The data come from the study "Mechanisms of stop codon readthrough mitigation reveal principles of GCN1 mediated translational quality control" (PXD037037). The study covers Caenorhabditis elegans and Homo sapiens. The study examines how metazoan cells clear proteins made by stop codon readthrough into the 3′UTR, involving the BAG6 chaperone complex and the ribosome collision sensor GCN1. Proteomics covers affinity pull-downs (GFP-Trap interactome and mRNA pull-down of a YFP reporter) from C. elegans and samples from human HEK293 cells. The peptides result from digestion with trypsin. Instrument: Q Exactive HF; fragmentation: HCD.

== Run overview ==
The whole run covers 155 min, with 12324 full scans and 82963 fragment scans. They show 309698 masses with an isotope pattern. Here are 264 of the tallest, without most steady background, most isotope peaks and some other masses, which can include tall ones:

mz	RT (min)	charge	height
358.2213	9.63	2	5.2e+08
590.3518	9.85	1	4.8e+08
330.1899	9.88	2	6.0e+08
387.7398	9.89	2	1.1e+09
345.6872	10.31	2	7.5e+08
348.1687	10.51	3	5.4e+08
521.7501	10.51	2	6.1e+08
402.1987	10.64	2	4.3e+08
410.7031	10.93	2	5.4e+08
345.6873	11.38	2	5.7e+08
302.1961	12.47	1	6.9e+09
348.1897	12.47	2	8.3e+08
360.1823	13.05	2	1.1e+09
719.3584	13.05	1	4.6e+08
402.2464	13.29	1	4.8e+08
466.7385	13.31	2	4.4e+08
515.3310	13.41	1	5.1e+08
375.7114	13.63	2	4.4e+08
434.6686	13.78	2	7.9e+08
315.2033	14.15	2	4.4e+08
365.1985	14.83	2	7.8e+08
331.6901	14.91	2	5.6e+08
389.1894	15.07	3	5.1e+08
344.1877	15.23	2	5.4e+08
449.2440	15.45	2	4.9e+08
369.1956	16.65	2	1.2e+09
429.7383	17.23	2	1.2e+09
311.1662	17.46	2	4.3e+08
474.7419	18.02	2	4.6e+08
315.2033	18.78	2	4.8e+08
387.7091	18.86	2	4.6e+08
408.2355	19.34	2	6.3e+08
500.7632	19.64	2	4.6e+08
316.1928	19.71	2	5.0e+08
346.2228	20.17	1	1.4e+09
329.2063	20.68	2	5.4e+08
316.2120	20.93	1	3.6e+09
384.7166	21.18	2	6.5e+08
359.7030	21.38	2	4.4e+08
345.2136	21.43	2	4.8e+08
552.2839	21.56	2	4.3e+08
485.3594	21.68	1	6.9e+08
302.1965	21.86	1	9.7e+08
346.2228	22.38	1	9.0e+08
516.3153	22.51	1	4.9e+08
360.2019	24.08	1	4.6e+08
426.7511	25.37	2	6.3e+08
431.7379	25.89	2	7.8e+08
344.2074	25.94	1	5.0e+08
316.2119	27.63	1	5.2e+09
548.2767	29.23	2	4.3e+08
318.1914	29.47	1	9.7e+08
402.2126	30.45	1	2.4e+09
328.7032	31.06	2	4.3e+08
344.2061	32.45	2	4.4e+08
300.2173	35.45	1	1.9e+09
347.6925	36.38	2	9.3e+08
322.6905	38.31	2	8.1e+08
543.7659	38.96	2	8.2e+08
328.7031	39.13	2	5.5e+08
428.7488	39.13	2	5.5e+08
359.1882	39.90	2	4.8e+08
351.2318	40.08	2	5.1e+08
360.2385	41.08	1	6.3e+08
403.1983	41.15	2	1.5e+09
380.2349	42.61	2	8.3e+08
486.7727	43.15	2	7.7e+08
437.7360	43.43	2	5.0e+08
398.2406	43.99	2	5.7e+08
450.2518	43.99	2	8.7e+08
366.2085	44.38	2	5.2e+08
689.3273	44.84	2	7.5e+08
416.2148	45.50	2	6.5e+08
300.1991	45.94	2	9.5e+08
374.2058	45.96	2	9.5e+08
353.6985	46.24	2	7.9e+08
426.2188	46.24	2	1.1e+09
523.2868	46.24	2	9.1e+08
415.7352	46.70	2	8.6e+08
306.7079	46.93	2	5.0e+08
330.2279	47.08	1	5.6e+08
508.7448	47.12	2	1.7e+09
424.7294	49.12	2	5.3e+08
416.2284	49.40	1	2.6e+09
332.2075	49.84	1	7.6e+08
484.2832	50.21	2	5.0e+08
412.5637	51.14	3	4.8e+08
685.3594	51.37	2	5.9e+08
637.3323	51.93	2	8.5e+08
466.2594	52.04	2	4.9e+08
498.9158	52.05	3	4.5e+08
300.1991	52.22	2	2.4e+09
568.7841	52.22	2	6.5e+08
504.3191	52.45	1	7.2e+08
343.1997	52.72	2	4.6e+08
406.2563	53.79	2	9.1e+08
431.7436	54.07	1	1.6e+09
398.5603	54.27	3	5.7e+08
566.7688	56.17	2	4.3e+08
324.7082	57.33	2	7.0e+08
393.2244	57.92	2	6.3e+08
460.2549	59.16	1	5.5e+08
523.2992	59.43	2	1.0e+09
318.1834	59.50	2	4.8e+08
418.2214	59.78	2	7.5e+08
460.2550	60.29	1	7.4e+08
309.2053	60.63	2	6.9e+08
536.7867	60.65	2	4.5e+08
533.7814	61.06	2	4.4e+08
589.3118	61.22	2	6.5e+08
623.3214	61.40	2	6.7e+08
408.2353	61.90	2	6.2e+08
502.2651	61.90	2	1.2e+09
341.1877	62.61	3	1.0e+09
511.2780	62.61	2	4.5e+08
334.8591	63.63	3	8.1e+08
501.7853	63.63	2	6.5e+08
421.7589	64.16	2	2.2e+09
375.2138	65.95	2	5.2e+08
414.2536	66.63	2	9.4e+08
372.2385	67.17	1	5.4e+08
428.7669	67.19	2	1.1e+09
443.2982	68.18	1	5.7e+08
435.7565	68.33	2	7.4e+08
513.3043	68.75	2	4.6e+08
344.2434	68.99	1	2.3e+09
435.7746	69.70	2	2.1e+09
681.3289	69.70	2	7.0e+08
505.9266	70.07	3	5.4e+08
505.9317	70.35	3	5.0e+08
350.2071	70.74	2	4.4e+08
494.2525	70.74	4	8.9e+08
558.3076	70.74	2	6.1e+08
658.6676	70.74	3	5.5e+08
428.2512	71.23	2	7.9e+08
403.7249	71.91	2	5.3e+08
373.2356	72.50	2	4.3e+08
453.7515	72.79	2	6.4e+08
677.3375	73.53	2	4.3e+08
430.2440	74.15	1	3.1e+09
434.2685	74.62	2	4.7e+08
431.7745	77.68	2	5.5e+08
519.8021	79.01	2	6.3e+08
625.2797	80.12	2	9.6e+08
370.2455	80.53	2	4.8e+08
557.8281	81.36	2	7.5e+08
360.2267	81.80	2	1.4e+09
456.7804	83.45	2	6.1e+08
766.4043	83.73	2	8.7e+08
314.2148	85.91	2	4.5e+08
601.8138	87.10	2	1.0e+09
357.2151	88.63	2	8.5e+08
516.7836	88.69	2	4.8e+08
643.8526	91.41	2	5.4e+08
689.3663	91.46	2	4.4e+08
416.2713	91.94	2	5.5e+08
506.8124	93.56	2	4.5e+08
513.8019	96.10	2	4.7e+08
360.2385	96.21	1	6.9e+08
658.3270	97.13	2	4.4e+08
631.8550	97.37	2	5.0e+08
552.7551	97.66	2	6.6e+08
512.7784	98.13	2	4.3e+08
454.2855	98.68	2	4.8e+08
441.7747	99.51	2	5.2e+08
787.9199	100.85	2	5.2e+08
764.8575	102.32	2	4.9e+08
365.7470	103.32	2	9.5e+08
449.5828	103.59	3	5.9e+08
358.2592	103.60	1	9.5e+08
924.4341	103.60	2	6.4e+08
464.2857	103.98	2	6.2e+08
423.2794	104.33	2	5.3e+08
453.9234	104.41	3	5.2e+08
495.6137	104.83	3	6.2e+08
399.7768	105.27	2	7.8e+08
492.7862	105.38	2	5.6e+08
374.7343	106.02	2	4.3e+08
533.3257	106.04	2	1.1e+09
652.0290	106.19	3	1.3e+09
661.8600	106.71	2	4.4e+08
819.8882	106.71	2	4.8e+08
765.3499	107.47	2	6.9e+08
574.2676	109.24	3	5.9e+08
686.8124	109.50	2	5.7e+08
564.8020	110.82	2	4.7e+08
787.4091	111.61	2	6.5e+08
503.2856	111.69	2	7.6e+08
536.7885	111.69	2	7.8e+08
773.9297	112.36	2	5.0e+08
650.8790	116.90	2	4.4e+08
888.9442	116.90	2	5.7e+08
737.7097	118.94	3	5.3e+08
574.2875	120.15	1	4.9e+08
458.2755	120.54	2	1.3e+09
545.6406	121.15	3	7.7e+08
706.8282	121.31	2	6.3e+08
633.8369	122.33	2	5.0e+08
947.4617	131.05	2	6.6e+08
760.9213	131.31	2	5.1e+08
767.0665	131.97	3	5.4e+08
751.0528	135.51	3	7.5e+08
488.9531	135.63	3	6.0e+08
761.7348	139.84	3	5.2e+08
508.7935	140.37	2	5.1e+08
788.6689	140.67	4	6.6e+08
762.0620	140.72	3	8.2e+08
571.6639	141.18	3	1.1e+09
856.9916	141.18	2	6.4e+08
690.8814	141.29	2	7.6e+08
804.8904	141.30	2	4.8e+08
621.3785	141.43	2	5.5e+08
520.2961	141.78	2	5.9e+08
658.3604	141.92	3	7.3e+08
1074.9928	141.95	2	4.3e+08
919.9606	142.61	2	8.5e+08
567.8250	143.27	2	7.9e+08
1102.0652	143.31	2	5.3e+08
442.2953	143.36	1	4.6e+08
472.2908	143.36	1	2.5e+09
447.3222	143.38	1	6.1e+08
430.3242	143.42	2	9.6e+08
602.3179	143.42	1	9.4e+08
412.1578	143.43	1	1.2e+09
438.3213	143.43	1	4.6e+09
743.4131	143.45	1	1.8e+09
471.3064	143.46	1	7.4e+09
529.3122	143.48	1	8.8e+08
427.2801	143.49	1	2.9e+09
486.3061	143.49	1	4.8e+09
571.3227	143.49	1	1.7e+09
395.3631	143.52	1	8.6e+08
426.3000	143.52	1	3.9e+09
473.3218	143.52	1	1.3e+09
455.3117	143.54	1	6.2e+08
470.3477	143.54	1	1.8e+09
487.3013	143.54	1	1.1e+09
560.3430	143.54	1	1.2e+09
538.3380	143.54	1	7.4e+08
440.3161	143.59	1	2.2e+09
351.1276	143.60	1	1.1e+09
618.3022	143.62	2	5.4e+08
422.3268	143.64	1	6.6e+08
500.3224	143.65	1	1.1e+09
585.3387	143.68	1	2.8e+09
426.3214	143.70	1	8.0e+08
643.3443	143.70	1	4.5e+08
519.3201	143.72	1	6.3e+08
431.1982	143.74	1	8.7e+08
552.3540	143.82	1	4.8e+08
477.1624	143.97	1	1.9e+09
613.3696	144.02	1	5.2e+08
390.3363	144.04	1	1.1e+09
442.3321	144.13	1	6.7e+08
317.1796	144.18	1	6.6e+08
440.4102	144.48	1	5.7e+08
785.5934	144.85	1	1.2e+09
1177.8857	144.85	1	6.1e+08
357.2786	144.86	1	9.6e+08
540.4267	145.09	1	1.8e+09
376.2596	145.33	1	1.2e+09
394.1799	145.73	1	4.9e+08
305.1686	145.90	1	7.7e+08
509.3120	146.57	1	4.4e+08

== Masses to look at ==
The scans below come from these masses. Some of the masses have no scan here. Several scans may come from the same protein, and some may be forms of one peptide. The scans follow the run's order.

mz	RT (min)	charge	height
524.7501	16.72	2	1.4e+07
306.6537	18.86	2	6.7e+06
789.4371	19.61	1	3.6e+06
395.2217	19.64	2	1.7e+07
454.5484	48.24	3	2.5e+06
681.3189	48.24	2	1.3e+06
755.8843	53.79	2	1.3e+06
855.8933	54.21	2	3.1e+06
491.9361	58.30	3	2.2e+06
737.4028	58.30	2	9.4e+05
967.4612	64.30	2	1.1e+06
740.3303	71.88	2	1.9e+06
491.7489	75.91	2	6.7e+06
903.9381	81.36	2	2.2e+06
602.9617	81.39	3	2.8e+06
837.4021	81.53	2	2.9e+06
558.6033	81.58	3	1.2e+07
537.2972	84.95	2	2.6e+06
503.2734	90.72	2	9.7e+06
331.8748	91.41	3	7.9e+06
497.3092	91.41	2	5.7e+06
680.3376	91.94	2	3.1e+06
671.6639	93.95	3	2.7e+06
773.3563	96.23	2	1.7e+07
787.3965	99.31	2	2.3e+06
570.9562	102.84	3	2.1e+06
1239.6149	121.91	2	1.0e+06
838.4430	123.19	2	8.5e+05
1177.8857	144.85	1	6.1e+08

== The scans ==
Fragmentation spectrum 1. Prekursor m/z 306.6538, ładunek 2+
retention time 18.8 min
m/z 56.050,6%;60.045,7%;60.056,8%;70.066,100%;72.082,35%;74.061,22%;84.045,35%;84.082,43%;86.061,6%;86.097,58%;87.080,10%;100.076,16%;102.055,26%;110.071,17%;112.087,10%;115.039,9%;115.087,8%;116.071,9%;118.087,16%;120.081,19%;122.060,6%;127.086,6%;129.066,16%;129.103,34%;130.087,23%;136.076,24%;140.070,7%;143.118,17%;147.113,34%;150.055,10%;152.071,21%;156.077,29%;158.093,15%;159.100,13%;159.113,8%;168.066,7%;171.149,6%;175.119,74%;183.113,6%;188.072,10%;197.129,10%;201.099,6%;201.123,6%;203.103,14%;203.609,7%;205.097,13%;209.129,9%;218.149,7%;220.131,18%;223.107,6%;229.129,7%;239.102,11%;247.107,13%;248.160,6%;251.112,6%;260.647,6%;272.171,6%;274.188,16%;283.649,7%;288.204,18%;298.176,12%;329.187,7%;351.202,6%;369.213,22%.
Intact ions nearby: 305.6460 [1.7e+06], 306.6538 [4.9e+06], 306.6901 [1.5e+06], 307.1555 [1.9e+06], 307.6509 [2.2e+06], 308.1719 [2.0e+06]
Explained peaks: nothing assigned
Interpretation: unassigned

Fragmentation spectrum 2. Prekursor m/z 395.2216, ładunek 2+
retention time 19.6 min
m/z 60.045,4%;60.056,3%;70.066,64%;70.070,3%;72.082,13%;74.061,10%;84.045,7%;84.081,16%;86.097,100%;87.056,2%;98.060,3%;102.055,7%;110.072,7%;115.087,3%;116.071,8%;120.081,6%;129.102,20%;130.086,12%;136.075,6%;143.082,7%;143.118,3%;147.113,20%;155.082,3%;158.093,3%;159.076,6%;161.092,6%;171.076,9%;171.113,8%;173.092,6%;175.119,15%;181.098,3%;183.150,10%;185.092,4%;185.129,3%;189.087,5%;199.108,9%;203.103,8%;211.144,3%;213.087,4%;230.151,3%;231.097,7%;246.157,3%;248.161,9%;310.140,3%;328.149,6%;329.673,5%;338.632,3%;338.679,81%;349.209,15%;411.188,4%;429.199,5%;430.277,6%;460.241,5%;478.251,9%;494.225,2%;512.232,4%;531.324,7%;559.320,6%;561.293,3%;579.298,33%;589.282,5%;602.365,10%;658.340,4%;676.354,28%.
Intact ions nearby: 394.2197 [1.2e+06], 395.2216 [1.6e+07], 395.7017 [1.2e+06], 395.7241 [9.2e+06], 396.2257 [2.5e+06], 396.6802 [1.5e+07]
Explained peaks: y1 +K 147.113, y2 +T 248.161, y3 +T 349.209, y4 +E 478.251, y5 +T 579.298, y6 +P 676.354, y6(2+) 338.679, b2 +LP 211.144, y1-H2O 129.102, y1-NH3 130.086, y2-H2O 230.151, y4-H2O 460.241, y5-H2O 561.293, y6-H2O 658.340, y6-H2O(2+) 329.673, a2 183.150, int(PT-CO) 171.113, int(PT-H2O) 181.098, int(TT-H2O) 185.092, int(PT) 199.108, int(TT) 203.103, int(TE-H2O) 213.087, int(TE) 231.097, int(PTE-H2O) 310.140, int(PTE) 328.149, int(PTET) 429.199, immonium P 70.066, immonium T 74.061, immonium E-H2O 84.045, immonium K-NH3 84.081, immonium L/I 86.097, immonium E 102.055
Interpretation: LPTETTK, almost certain, 99%
From: Cytochrome c oxidase assembly factor 3 (coa-3, Q20033)

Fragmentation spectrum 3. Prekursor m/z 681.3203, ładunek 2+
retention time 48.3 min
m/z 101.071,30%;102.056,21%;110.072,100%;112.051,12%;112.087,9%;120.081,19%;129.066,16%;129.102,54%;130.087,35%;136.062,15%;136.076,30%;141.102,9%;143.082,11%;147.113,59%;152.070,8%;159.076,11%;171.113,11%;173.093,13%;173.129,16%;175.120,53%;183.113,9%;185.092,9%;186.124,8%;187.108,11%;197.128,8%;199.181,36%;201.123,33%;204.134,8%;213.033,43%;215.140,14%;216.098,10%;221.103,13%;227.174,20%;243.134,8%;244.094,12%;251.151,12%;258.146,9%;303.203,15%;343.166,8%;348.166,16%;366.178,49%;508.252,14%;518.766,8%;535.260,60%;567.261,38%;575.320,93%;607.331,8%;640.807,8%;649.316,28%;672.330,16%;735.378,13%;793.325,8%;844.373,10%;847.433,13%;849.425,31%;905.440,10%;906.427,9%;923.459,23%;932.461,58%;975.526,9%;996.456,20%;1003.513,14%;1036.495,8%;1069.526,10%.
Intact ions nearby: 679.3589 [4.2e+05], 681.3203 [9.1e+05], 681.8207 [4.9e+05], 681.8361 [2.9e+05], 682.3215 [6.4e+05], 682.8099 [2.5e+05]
Explained peaks: y1 +R 175.120, y4 +GFE 508.252, y5 +V 607.331, y6 +Q 735.378, y7 +N 849.425, y8 +M[+15.9949] 996.456, y9(2+) +H 567.261, b3 +DIH 366.178, y8-CH4SO 932.461, y9-CH4SO 1069.526, y9-CH4SO(2+) 535.260, b3-H2O 348.166, a2 201.123, parent-CH4SO(2+) 649.316, immonium Q 101.071, immonium E 102.056, immonium H 110.072, immonium R-NH3 112.087, immonium F 120.081
Interpretation: DIHM[+15.9949]NQVGFER, almost certain, 99%
From: Multifunctional procollagen lysine hydroxylase and glycosyltransferase (let-268, Q20679)

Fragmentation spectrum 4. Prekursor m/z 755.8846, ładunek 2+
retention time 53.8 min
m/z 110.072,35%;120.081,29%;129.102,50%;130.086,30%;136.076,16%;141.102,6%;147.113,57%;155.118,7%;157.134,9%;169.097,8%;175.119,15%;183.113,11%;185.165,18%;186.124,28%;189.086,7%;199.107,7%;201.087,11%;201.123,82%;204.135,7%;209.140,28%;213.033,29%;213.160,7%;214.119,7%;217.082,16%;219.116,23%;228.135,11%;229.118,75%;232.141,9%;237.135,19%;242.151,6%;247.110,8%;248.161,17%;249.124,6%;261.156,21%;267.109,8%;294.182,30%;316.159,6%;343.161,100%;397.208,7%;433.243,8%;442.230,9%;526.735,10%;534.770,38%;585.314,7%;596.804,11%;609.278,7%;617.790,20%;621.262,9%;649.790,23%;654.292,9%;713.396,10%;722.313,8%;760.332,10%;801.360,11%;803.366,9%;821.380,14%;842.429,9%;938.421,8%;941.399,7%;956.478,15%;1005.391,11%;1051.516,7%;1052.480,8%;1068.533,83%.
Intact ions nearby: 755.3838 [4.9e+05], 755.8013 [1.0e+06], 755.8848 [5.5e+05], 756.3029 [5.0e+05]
Explained peaks: y1 +K 147.113, y2 +T 248.161, y6 713.396, y9 +PEE 1068.533, y9(2+) 534.770, b2 +DL 229.118, b3 +N 343.161, b4 +V 442.230, y1-H2O 129.102, y1-NH3 130.086, y9-NH3 1051.516, a2 201.123, int(NV-CO) 186.124, int(NV) 214.119, int(LN) 228.135, int(EH) 267.109, int(PEEHQ) 621.262, int(PEEHQT) 722.313, immonium H 110.072
Interpretation: DLNVPEEHQTVTK via the M+1 peak, almost certain, 99%
From: Ubiquitin carboxyl-terminal hydrolase cyk-3 (cyk-3, Q8WT44)

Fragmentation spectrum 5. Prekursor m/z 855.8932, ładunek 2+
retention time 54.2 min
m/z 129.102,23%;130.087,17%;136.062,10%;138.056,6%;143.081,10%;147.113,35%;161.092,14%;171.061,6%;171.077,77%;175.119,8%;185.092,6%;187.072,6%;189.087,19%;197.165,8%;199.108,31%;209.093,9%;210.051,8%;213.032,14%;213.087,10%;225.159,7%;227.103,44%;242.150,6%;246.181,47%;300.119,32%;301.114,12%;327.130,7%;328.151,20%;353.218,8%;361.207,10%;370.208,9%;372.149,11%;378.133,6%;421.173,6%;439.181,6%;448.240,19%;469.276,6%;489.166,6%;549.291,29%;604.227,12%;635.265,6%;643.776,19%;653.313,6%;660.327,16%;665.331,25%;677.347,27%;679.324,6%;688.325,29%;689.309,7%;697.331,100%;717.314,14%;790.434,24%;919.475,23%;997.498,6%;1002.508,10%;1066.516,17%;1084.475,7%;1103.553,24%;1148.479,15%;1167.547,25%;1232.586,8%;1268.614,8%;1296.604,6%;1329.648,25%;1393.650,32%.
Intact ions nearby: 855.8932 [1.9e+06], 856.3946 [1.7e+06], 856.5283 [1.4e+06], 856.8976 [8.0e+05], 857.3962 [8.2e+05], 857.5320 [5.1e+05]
Explained peaks: y1 +K 147.113, y2 +V 246.181, y3 +D 361.207, y4 +S 448.240, y5 +T 549.291, y6 +Q 677.347, y7 +I 790.434, y8 +E 919.475, y9 +M[+15.9949] 1066.516, y10 +T 1167.547, y11 +E 1296.604, y12 +P 1393.650, y12(2+) 697.331, b2 +ST 189.087, y1-H2O 129.102, y1-NH3 130.087, y6-NH3 660.327, y9-CH4SO 1002.508, y10-CH4SO 1103.553, y12-CH4SO 1329.648, y12-CH4SO(2+) 665.331, y12-H2O(2+) 688.325, b2-H2O 171.077, b3-H2O 300.119, a2 161.092, int(EP-CO) 199.108, int(EP-H2O) 209.093, int(EP) 227.103, int(IQ) 242.150, int(TEP) 328.151, int(ETM[+15.9949]) 378.133, int(PETM[+15.9949]E) 604.227, int(PETM[+15.9949]EI) 717.314
Interpretation: STEPETM[+15.9949]EIQTSDVK, almost certain, 99%
From: Uncharacterized integrin beta-like protein C05D9.3 (C05D9.3, Q9GYK2)
Likely co-fragmented peptide: DANAAGDVTATQTNAYK, charge 2, m/z 855.90; its peaks: b2 187.072, b3 301.114, b4 372.149, y9 997.498, y12 1268.614

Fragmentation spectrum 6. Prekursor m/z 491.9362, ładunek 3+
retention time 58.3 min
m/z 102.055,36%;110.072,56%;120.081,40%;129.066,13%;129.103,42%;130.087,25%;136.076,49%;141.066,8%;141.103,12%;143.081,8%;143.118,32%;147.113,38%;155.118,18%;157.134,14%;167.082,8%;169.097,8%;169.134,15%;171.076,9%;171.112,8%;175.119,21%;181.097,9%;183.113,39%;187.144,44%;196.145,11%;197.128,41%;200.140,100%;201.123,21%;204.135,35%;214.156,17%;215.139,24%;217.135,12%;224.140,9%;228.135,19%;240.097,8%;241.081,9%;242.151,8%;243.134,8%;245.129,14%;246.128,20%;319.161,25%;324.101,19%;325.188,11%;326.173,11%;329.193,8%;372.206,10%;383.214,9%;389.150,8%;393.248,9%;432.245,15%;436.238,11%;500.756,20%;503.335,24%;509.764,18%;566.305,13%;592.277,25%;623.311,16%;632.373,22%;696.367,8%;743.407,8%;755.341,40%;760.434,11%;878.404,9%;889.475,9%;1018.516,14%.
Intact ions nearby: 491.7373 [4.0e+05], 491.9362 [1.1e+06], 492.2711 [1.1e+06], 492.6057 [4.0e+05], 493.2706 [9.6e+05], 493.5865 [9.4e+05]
Explained peaks: y1 +K 147.113, y4 +SLR 503.335, y5 +E 632.373, y6 +Q 760.434, y7 +E 889.475, y8 +E 1018.516, y8(2+) 509.764, y9(2+) +L 566.305, b2 +QL 242.151, y1-H2O 129.103, y1-NH3 130.087, y3-NH3(2+) 200.140, y6-NH3 743.407, y6-NH3(2+) 372.206, y7-H2O(2+) 436.238, y8-H2O(2+) 500.756, b2-H2O 224.140, b3-H2O 325.188, b3-NH3 326.173, a2 214.156, immonium E 102.055
Interpretation: QLTLEEQESLRK, almost certain, 99%
From: Large ribosomal subunit protein mL50 (mrpl-50, Q22623)

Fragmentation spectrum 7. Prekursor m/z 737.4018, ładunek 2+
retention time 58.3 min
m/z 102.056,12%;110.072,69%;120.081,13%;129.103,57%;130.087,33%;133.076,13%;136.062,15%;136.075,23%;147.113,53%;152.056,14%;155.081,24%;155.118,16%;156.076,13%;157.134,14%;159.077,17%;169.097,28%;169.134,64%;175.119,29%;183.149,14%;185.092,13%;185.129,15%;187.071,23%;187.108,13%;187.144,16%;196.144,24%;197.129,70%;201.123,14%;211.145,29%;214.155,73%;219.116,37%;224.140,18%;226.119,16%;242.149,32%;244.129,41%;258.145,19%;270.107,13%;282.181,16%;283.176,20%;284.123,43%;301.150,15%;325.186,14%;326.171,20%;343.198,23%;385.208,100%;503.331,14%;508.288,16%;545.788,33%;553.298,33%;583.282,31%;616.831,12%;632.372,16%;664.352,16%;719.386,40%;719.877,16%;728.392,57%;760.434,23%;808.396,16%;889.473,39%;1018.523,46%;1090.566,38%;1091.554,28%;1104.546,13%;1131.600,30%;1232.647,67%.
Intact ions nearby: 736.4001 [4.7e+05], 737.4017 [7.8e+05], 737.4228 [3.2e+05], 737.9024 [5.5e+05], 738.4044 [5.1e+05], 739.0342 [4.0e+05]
The same neutral mass as scan 6, at another charge and at about the same time. The peaks in common include that scan's b2, y1, y4, y5, y6, y7 and y8.
Explained peaks: y1 +K 147.113, y4 +SLR 503.331, y5 +E 632.372, y6 +Q 760.434, y7 +E 889.473, y8 +E 1018.523, y9 +L 1131.600, y10 +T 1232.647, y10(2+) 616.831, b2 +QL 242.149, b3 +T 343.198, b11(2+) 664.352, y1-H2O 129.103, y1-NH3 130.087, b2-H2O 224.140, b3-H2O 325.186, b3-NH3 326.171, a2 214.155, parent-H2O(2+) 728.392, immonium E 102.056
Interpretation: QLTLEEQESLRK, almost certain, 99%
From: Large ribosomal subunit protein mL50 (mrpl-50, Q22623)

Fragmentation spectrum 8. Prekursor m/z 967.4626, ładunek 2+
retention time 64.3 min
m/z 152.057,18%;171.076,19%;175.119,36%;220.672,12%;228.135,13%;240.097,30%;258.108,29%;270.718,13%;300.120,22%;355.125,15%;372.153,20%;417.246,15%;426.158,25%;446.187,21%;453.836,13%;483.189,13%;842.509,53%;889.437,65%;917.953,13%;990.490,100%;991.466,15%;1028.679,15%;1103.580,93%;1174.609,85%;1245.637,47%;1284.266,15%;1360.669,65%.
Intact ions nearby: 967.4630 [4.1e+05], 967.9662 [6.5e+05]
Explained peaks: y1 +R 175.119, y3 +IE 417.246, y7 889.437, y8 +T 990.490, y9 +L 1103.580, y10 +A 1174.609, y11 +A 1245.637, y12 +D 1360.669, b4 446.187, b2-H2O 171.076, b3-H2O 300.120, int(EQ-H2O) 240.097, int(EQ) 258.108, int(QQD) 372.153
Interpretation: STEQQDAALTSEQQIER, almost certain, 99%
From: J domain-containing protein (dnj-30, Q95Y44)

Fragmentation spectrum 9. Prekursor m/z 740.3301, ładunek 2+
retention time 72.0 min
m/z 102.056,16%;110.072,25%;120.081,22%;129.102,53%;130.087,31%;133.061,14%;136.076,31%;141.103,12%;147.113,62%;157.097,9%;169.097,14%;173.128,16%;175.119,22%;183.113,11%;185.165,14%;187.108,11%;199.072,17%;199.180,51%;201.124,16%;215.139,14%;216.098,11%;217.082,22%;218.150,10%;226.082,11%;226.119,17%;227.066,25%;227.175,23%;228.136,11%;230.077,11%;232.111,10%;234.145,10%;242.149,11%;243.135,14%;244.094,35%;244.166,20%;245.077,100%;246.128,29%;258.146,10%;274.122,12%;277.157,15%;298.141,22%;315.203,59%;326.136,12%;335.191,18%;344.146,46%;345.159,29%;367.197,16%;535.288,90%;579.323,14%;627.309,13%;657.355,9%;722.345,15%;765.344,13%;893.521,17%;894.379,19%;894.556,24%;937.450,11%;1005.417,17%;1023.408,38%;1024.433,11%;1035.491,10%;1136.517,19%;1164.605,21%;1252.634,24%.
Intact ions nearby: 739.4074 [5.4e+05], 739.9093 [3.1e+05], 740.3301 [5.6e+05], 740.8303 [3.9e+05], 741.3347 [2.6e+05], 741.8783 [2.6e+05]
Explained peaks: y1 +K 147.113, y3 +GY 367.197, y5 +PA 535.288, y7 +DD 765.344, y8 +E 894.379, y10 +IE 1136.517, b2 +ED 245.077, b3 +V 344.146, y1-H2O 129.102, y1-NH3 130.087, y9-H2O 1005.417, b2-H2O 227.066, b3-H2O 326.136, a1 102.056, a2 217.082, int(PAG) 226.119, immonium Y 136.076
Interpretation: EDVIEEDDPAGYK, almost certain, 99%
From: J domain-containing protein (dnj-30, Q95Y44)

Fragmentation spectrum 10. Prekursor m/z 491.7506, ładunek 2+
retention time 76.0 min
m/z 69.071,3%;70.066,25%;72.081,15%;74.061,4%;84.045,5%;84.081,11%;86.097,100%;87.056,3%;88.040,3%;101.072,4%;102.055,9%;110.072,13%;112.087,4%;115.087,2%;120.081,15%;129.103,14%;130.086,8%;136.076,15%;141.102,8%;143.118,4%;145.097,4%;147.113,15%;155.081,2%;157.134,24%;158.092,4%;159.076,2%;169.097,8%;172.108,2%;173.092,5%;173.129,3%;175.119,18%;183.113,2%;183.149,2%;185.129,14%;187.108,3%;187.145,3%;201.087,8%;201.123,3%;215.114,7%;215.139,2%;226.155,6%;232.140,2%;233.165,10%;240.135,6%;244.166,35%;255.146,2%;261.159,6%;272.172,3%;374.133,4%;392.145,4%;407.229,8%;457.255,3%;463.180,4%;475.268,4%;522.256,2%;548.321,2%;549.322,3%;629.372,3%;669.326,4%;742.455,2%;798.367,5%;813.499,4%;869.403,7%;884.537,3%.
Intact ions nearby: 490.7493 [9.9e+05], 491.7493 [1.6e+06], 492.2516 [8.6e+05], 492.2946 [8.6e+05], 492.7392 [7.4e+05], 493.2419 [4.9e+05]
Explained peaks: y1 +K 147.113, y2 +P 244.166, y3 +Y 407.229, y4 +D 522.256, y5 +F 669.326, y6 +E 798.367, y7 +A 869.403, b2 +IA 185.129, y1-H2O 129.103, y1-NH3 130.086, y2-H2O 226.155, a2 157.134, int(AE-CO) 173.092, int(AE) 201.087, int(EFD-H2O) 374.133, int(EFD) 392.145, int(AEFD) 463.180, immonium P 70.066, immonium E-H2O 84.045, immonium K-NH3 84.081, immonium L/I 86.097, immonium D 88.040, immonium E 102.055, immonium F 120.081, immonium Y 136.076
Interpretation: IAEFDYPK, almost certain, 99%
From: Multifunctional procollagen lysine hydroxylase and glycosyltransferase (let-268, Q20679)

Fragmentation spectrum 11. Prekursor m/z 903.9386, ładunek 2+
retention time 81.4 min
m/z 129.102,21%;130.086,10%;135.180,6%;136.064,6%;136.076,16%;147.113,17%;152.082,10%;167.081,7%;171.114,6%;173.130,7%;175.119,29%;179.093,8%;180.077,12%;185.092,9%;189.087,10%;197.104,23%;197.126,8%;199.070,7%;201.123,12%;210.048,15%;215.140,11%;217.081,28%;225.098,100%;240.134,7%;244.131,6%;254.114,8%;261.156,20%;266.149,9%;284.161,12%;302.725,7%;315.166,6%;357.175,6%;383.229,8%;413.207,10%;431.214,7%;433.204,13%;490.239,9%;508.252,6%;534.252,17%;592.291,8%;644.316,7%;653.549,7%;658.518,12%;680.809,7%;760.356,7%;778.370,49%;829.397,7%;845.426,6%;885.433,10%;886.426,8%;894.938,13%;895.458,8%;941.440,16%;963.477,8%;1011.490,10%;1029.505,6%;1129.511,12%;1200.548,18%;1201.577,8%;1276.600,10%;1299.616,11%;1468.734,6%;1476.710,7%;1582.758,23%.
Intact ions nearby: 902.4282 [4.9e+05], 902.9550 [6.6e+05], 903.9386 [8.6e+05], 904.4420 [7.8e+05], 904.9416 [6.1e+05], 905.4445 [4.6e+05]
Explained peaks: y1 +K 147.113, y2 +N 261.156, y4 +GD 433.204, y5 +T 534.252, y7 +PF 778.370, y8 +Y 941.440, y10 +ST 1129.511, y11 +A 1200.548, y12 +V 1299.616, y15 +PSV 1582.758, b2 +HS 225.098, b5 +PSV 508.252, b10 1029.505, y1-H2O 129.102, y1-NH3 130.086, y2-NH3 244.131, y7-H2O 760.356, b5-H2O 490.239, b10-H2O 1011.490, a2 197.104, parent-H2O(2+) 894.938, int(SP-H2O) 167.081, int(VA) 171.114, int(SP) 185.092, int(ST) 189.087, int(PSV-H2O) 266.149, int(PSV) 284.161, int(PSVV) 383.229, immonium Y 136.076
Interpretation: HSPSVVASTYPFTGDNK, almost certain, 99%
From: ATP-citrate synthase (acly-2, P90731)

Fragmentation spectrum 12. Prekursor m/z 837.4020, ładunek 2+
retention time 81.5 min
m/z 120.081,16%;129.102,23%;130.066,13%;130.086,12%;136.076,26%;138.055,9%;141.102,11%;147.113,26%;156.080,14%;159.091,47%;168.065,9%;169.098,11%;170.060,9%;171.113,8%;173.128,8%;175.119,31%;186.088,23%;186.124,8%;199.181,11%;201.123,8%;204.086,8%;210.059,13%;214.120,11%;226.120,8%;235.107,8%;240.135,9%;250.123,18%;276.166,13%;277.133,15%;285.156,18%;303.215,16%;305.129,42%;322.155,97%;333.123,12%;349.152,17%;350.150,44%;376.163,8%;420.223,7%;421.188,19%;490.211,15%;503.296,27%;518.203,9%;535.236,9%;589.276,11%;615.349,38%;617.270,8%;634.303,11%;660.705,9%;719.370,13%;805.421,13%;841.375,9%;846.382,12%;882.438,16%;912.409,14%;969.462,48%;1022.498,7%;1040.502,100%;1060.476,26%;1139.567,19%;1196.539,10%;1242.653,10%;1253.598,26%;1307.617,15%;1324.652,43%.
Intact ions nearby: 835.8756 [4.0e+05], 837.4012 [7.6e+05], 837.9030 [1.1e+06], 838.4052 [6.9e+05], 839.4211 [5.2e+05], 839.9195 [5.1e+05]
Explained peaks: y1 +K 147.113, y2 +R 303.215, y4 +AE 503.296, y6 +TD 719.370, y7 +Y 882.438, y8 +S 969.462, y9 +A 1040.502, y10 +V 1139.567, y11 +N 1253.598, y12 +A 1324.652, b2 +WY 350.150, b3 +A 421.188, b4 +N 535.236, b5 +V 634.303, y1-H2O 129.102, y1-NH3 130.086, y9-H2O 1022.498, y12-NH3 1307.617, b4-NH3 518.203, b5-NH3 617.270, a2 322.155, int(VA) 171.113, int(AN) 186.088, int(NV-CO) 186.124, int(NV) 214.120, int(YA) 235.107, int(ANV) 285.156, int(YAN) 349.152, immonium Y 136.076, immonium W 159.091
Interpretation: WYANVASYTDAERK, almost certain, 99%
From: Probable elongation factor 1-beta/1-delta 1 (eef-1B.1, P34460)

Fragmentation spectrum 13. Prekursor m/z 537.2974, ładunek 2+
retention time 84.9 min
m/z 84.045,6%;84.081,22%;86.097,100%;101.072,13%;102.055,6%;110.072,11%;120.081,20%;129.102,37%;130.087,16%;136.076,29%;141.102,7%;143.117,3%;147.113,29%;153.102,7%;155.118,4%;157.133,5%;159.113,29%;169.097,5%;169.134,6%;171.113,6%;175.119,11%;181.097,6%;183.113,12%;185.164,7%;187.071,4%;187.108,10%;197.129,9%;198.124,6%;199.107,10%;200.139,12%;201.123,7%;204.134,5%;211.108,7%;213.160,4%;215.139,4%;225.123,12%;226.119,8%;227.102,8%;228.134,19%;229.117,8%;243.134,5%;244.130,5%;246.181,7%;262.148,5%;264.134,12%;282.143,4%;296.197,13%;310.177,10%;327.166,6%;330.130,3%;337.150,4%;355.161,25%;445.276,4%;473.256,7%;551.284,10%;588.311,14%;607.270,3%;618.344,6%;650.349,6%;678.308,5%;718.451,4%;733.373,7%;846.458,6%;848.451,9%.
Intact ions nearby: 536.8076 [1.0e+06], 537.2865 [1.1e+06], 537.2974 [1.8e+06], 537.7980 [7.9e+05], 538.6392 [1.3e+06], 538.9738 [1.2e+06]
Explained peaks: y1 +K 147.113, y2 +V 246.181, y6 618.344, y7 +D 733.373, y8 +L 846.458, b2 +LN 228.134, y1-H2O 129.102, y1-NH3 130.087, b2-NH3 211.108, a2 200.139, immonium K-NH3 84.081, immonium L/I 86.097
Interpretation: LNLDADSVVK, almost certain, 99%
From: HOOK domain-containing protein (C17E4.20, H2FLI6)

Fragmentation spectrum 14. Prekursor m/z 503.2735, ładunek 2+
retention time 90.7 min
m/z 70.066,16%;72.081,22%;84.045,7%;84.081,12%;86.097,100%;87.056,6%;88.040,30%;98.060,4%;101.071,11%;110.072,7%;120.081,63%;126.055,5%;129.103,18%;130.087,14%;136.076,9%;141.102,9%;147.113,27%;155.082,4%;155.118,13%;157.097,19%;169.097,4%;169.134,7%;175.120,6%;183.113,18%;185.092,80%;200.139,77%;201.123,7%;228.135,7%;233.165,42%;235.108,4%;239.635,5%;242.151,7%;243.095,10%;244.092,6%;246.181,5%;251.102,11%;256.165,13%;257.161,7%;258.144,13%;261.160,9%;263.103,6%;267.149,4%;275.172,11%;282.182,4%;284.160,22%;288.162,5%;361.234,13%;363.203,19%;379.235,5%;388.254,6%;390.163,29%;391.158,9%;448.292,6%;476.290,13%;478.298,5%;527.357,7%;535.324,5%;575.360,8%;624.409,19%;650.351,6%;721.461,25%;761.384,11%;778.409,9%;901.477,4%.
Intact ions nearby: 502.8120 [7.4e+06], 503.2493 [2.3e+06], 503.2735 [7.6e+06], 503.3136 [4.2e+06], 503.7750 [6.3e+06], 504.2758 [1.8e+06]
Explained peaks: y1 +K 147.113, y2 +Q 275.172, y3 +L 388.254, y4 +F 535.324, y5 +D 650.351, y6 +Q 778.409, b2 +NI 228.135, y1-H2O 129.103, y1-NH3 130.087, y2-H2O 257.161, y2-NH3 258.144, y6-NH3 761.384, a1 87.056, a2 200.139, int(QDF) 391.158, immonium Q-NH3 84.045, immonium K-NH3 84.081, immonium L/I 86.097, immonium D 88.040, immonium Q 101.071, immonium F 120.081
Interpretation: NIQDFLQK, almost certain, 99%
From: Multifunctional procollagen lysine hydroxylase and glycosyltransferase (let-268, Q20679)

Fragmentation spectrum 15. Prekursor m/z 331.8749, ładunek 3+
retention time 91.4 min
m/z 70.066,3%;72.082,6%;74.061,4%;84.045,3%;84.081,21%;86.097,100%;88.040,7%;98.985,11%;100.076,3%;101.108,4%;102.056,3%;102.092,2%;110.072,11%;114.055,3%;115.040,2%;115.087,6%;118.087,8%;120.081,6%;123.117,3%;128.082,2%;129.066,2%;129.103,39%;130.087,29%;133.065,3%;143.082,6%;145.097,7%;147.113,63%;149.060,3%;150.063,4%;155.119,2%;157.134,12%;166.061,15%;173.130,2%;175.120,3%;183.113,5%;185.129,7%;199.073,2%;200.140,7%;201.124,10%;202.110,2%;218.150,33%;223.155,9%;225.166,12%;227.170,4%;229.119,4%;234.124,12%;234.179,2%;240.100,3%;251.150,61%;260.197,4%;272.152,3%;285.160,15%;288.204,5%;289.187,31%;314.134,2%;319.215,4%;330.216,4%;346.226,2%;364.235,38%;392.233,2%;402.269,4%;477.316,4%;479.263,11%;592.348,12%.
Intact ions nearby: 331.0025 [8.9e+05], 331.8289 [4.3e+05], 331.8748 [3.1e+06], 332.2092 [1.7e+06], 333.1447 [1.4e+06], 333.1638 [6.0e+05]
Explained peaks: y1 +K 147.113, y1(2+) 74.061, y2 +A 218.150, y3 +A 289.187, y3(2+) 145.097, y4 +L 402.269, b2 +IH 251.150, b3 +I 364.235, b4 +L 477.316, b5 +D 592.348, y1-H2O 129.103, y1-NH3 130.087, y2-H2O 200.140, y2-NH3 201.124, b3-H2O 346.226, a2 223.155, int(AA-CO) 115.087, int(AA) 143.082, int(LA-CO) 157.134, int(LA) 185.129, int(LD) 229.119, int(HILD) 479.263, immonium K-NH3 84.081, immonium L/I 86.097, immonium D 88.040, immonium K 101.108, immonium H 110.072
Interpretation: IHILDLAAK, almost certain, 99%
From: ATP-citrate synthase (acly-2, P90731)

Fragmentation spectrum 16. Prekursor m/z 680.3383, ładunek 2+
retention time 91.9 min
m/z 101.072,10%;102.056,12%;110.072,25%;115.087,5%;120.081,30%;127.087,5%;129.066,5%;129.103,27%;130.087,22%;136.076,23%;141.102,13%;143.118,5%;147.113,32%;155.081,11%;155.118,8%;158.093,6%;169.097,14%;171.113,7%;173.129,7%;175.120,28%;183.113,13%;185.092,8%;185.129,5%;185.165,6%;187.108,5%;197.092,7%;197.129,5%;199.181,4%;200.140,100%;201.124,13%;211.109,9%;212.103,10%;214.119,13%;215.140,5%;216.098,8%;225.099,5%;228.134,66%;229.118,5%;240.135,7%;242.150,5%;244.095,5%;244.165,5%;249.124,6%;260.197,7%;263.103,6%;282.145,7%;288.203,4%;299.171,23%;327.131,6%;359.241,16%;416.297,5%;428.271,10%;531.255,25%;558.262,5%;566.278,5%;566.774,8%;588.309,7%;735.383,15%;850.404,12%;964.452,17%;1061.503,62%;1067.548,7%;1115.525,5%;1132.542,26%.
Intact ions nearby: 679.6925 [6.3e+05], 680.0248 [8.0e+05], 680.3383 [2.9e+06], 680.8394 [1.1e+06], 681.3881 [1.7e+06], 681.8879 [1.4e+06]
Explained peaks: y1 +R 175.120, y2 +I 288.203, y3 +A 359.241, y5 +ND 588.309, y6 +F 735.383, y7 +D 850.404, y8 +N 964.452, y9 +P 1061.503, y9(2+) 531.255, y10 +A 1132.542, y10(2+) 566.774, b2 +NI 228.134, b3 +A 299.171, y1-NH3 158.093, y10-NH3 1115.525, y10-NH3(2+) 558.262, b2-NH3 211.109, b3-NH3 282.145, a2 200.140, int(AP-CO) 141.102, int(AP) 169.097, int(IA) 185.129, int(PN) 212.103, int(DF) 263.103, int(PND) 327.131, immonium F 120.081
Interpretation: NIAPNDFNDAIR, almost certain, 99%
From: Ubiquitin carboxyl-terminal hydrolase cyk-3 (cyk-3, Q8WT44)

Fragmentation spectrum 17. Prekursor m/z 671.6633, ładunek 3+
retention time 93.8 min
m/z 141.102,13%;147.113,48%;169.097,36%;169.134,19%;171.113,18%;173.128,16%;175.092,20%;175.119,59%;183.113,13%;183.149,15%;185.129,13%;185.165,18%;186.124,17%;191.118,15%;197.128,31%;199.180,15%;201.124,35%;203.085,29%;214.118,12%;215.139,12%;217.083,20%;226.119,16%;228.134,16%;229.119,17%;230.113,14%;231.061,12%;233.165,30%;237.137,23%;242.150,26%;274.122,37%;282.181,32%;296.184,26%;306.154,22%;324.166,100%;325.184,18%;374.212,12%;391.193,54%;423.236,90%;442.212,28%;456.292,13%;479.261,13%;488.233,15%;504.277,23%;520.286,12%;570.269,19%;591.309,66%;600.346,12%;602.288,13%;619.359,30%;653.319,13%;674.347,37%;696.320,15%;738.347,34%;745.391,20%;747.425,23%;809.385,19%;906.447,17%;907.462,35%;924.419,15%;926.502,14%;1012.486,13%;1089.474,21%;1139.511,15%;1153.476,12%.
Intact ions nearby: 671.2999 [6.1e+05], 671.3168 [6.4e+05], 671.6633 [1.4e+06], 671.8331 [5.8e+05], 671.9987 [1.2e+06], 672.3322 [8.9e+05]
Explained peaks: y1 +R 175.119, y3 +SE 391.193, y4 +I 504.277, y5 +S 591.309, y6 +M[+15.9949] 738.347, y7 +A 809.385, y10 +DDN 1153.476, b3 +SVH 324.166, b4 +V 423.236, b5 +P 520.286, b6 +V 619.359, b7 +Q 747.425, b7(2+) 374.212, y6-CH4SO 674.347, y10-CH4SO 1089.474, b2-H2O 169.097, b3-H2O 306.154, b9-H2O(2+) 479.261, int(PVQ) 325.184
Interpretation: SVHVPVQLDDNAM[+15.9949]SISER, almost certain, 99%
From: ATP-citrate synthase (acly-2, P90731)

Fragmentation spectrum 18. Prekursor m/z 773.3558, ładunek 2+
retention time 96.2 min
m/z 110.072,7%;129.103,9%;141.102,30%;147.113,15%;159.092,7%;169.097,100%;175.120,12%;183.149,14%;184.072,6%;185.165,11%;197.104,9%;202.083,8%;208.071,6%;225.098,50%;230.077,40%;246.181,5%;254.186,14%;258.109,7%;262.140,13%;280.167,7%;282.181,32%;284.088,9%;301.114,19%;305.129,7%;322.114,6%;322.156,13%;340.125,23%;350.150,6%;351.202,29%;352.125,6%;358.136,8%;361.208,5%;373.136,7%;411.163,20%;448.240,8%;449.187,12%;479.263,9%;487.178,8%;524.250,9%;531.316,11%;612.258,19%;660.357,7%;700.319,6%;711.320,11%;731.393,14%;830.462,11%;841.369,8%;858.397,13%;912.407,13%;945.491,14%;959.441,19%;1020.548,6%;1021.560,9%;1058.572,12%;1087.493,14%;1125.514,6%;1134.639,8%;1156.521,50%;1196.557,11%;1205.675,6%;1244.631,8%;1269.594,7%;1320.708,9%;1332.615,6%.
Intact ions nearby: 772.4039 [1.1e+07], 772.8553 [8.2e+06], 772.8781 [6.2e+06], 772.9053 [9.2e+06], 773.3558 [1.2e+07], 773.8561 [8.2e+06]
Relative to scan 12, the neutral mass is about 128.09 Da lighter. Shared peaks include scan 12's b2. Shifted by that mass: that scan's y2 to 175.120 (y1 here), y8 to 841.369 (y7 here), y9 to 912.407 (y8 here), y11 to 1125.514 (y10 here), y12 to 1196.557 (y11 here).
Explained peaks: y1 +R 175.120, y7 841.369, y8 +A 912.407, y10 +NV 1125.514, y11 +A 1196.557, b2 +WY 350.150, a2 322.156, immonium W 159.092
Interpretation: WYANVASYTDAER, highly likely, 90%
From: Probable elongation factor 1-beta/1-delta 1 (eef-1B.1, P34460)

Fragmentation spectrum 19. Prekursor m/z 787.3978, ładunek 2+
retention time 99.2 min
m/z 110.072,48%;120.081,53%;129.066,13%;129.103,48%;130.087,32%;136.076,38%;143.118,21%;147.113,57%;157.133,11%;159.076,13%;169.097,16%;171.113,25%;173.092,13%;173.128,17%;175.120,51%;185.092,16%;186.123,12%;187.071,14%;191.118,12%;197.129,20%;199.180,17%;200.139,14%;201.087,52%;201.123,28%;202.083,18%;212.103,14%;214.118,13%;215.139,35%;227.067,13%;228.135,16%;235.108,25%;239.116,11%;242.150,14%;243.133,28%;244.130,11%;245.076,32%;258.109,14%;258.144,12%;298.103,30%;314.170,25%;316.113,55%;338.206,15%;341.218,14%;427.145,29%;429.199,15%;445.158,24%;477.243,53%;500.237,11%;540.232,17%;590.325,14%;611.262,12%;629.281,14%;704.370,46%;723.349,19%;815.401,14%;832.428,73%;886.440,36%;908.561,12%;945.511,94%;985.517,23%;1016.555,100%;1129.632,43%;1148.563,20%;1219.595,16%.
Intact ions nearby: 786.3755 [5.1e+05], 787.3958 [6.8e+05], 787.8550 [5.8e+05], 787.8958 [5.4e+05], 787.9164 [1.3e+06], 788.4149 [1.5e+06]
Explained peaks: y1 +R 175.120, y4 +SNT 477.243, y5 +I 590.325, y6 +N 704.370, y7 +Q 832.428, y8 +L 945.511, y9 +A 1016.555, y10 +L 1129.632, b2 +ED 245.076, b3 +A 316.113, b4 +E 445.158, b6 +LA 629.281, y7-NH3 815.401, b2-H2O 227.067, b3-H2O 298.103, b4-H2O 427.145, b5-H2O 540.232, b6-H2O 611.262, int(DA-CO) 159.076, int(AE-CO) 173.092, int(IS-CO) 173.128, int(DA) 187.071, int(NI-CO) 200.139, int(AE) 201.087, int(IS) 201.123, int(SN) 202.083, int(EL-CO) 215.139, int(NI) 228.135, int(LQ) 242.150, int(EL) 243.133, int(AEL) 314.170, int(DAEL) 429.199
Interpretation: EDAELALQNISNTR, almost certain, 99%
From: Nuclear cap-binding protein subunit 2 (ncbp-2, Q93594)

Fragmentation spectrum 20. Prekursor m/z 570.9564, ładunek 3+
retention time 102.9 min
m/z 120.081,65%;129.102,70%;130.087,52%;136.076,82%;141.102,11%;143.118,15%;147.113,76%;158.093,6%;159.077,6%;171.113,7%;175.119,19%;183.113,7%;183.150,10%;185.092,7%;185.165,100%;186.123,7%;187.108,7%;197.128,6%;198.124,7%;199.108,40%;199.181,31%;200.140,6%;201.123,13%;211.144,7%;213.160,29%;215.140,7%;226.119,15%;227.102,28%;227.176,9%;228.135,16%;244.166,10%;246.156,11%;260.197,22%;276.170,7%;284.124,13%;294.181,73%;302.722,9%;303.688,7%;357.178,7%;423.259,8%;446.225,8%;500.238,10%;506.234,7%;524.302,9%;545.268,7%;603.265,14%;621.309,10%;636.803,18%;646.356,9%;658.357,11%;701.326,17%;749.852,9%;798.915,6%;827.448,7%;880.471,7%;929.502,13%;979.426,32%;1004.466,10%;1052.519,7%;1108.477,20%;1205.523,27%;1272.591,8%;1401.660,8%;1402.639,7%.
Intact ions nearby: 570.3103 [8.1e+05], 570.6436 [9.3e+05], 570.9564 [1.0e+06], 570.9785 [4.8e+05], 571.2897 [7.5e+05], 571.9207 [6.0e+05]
Explained peaks: y1 +K 147.113, y2 +F 294.181, y7 880.471, y9 +GD 1052.519, y11 +GY 1272.591, y11(2+) 636.803, y12(2+) +E 701.326, y13(2+) +P 749.852, y13(3+) 500.238, b2 +VI 213.160, y1-H2O 129.102, y1-NH3 130.087, y2-H2O 276.170, a2 185.165, int(IP-CO) 183.150, int(PE-CO) 199.108, int(IP) 211.144, int(PE) 227.102, int(PEG) 284.124, immonium F 120.081, immonium Y 136.076
Interpretation: VIPEGYGDRPFADFK, almost certain, 98%
From: UPF0462 protein C4orf33 homolog (C33A12.3, Q18357)

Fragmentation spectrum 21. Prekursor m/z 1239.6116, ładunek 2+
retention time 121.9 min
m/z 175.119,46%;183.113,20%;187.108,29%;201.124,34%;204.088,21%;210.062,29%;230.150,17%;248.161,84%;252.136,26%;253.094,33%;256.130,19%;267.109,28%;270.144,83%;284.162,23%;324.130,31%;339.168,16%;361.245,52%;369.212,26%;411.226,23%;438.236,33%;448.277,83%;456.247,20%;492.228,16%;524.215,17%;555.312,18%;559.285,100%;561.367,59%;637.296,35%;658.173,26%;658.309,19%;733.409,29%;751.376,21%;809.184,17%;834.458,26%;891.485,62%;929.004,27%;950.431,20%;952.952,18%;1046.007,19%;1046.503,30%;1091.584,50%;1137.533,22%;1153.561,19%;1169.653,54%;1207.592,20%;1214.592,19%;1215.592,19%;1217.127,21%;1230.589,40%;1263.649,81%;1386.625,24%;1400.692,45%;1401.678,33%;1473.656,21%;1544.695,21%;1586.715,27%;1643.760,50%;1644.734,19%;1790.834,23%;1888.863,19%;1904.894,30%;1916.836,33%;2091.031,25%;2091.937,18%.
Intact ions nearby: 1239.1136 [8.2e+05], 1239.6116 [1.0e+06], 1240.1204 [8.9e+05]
Explained peaks: y2 +TK 248.161, y3 +L 361.245, y4 +S 448.277, y5 +I 561.367, y7 +GD 733.409, y8 +T 834.458, y9 +G 891.485, y11 +SL 1091.584, y13 +GD 1263.649, y14 +H 1400.692, y17 +FNE 1790.834, y18 +N 1904.894, y18(2+) 952.952, y20 +SV 2091.031, y20(2+) 1046.007, b2 +LS 201.124, b11 1214.592, b13 +GD 1386.625, b14 +S 1473.656, b15 +L 1586.715, b16 +G 1643.760, b19 +TGD 1916.836, y2-H2O 230.150, b2-H2O 183.113, b3-H2O 270.144, b4-H2O 369.212, b5-H2O 456.247, b6-H2O 555.312, b19-NH3(2+) 950.431, a19 1888.863, parent-NH3(2+) 1230.589, int(SV) 187.108, int(EH) 267.109, int(EHG) 324.130, y20(2+)+i 1046.503, b11+i 1215.592
Interpretation: LSSVSVNFNEHGDSLGTGDISLTK via the M+1 peak, almost certain, 99%
From: Chromatin target of PRMT1 protein C-terminal domain-containing protein (aly-3, Q21559)

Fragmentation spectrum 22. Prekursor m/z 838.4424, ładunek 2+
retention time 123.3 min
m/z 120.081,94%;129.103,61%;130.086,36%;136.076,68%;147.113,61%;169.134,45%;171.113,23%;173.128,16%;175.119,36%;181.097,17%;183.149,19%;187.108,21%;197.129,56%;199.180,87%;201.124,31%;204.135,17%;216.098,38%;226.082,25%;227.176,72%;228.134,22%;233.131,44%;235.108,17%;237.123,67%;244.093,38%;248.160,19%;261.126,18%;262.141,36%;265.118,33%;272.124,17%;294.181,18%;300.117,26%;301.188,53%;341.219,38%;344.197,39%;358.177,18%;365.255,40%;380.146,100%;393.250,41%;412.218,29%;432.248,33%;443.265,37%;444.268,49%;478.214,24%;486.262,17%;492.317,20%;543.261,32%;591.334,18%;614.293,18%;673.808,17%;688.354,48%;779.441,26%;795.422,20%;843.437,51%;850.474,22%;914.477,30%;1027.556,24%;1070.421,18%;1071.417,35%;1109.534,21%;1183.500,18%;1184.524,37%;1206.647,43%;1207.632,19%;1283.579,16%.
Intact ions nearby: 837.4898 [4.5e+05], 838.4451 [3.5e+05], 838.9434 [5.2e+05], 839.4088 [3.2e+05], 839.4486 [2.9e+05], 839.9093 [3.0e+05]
Explained peaks: y1 +K 147.113, y2 +G 204.135, y3 +P 301.188, y5 +GQ 486.262, y8 +PM[+15.9949]I 843.437, y9 +A 914.477, y10 +I 1027.556, b2 +TY 265.118, b3 +D 380.146, y1-H2O 129.103, y1-NH3 130.086, y2-NH3 187.108, y4-NH3 412.218, y8-CH4SO 779.441, y9-CH4SO 850.474, a2 237.123, int(DVG) 272.124, int(PM[+15.9949]I) 358.177, int(PM[+15.9949]IGQ) 543.261, immonium Y 136.076
Interpretation: TYDVGIIAPM[+15.9949]IGQPGK, almost certain, 99%
From: Multifunctional procollagen lysine hydroxylase and glycosyltransferase (let-268, Q20679)

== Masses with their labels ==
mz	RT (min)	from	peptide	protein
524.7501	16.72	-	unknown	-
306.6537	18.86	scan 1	unknown	-
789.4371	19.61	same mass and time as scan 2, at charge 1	LPTETTK	coa-3
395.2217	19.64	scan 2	LPTETTK	coa-3
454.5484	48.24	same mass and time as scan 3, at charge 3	DIHM[+15.9949]NQVGFER	let-268
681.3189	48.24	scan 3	DIHM[+15.9949]NQVGFER	let-268
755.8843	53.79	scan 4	DLNVPEEHQTVTK via the M+1 peak	cyk-3
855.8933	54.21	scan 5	STEPETM[+15.9949]EIQTSDVK	C05D9.3
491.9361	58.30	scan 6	QLTLEEQESLRK	mrpl-50
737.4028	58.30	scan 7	QLTLEEQESLRK	mrpl-50
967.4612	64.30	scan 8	STEQQDAALTSEQQIER	dnj-30
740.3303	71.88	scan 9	EDVIEEDDPAGYK	dnj-30
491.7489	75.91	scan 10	IAEFDYPK	let-268
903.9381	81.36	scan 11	HSPSVVASTYPFTGDNK	acly-2
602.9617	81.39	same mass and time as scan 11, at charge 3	HSPSVVASTYPFTGDNK	acly-2
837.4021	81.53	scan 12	WYANVASYTDAERK	eef-1B.1
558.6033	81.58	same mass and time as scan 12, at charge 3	WYANVASYTDAERK	eef-1B.1
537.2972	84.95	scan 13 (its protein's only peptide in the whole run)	LNLDADSVVK	C17E4.20 (rests on one peptide)
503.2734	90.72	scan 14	NIQDFLQK	let-268
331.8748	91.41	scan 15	IHILDLAAK	acly-2
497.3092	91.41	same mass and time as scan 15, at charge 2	IHILDLAAK	acly-2
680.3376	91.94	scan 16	NIAPNDFNDAIR	cyk-3
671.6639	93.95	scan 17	SVHVPVQLDDNAM[+15.9949]SISER	acly-2
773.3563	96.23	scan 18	WYANVASYTDAER	eef-1B.1
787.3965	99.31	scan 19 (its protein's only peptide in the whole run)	EDAELALQNISNTR	ncbp-2 (rests on one peptide)
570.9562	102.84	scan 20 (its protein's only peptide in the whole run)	VIPEGYGDRPFADFK	C33A12.3 (rests on one peptide)
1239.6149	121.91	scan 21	LSSVSVNFNEHGDSLGTGDISLTK via the M+1 peak	aly-3
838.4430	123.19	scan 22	TYDVGIIAPM[+15.9949]IGQPGK	let-268
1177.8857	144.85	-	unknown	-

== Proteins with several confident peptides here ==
- Scans 3, 10, 14 and 22: 4 peptides of Multifunctional procollagen lysine hydroxylase and glycosyltransferase (let-268, Q20679). These scans cover residues 304-311, 328-335, 397-412 and 602-612 of its 730 residues.
- Scans 4 and 16: 2 peptides of Ubiquitin carboxyl-terminal hydrolase cyk-3 (cyk-3, Q8WT44). These scans cover residues 242-254 and 638-649 of its 1178 residues.
- Scans 8 and 9: 2 peptides of J domain-containing protein (dnj-30, Q95Y44). These scans cover residues 13-29 and 131-143 of its 238 residues.
- Scans 11, 15 and 17: 3 peptides of ATP-citrate synthase (acly-2, P90731). These scans cover residues 150-167, 213-221 and 518-534 of its 1099 residues.
- Scans 12 and 18: 2 peptides of Probable elongation factor 1-beta/1-delta 1 (eef-1B.1, P34460). These scans cover residues 55-68 of its 213 residues.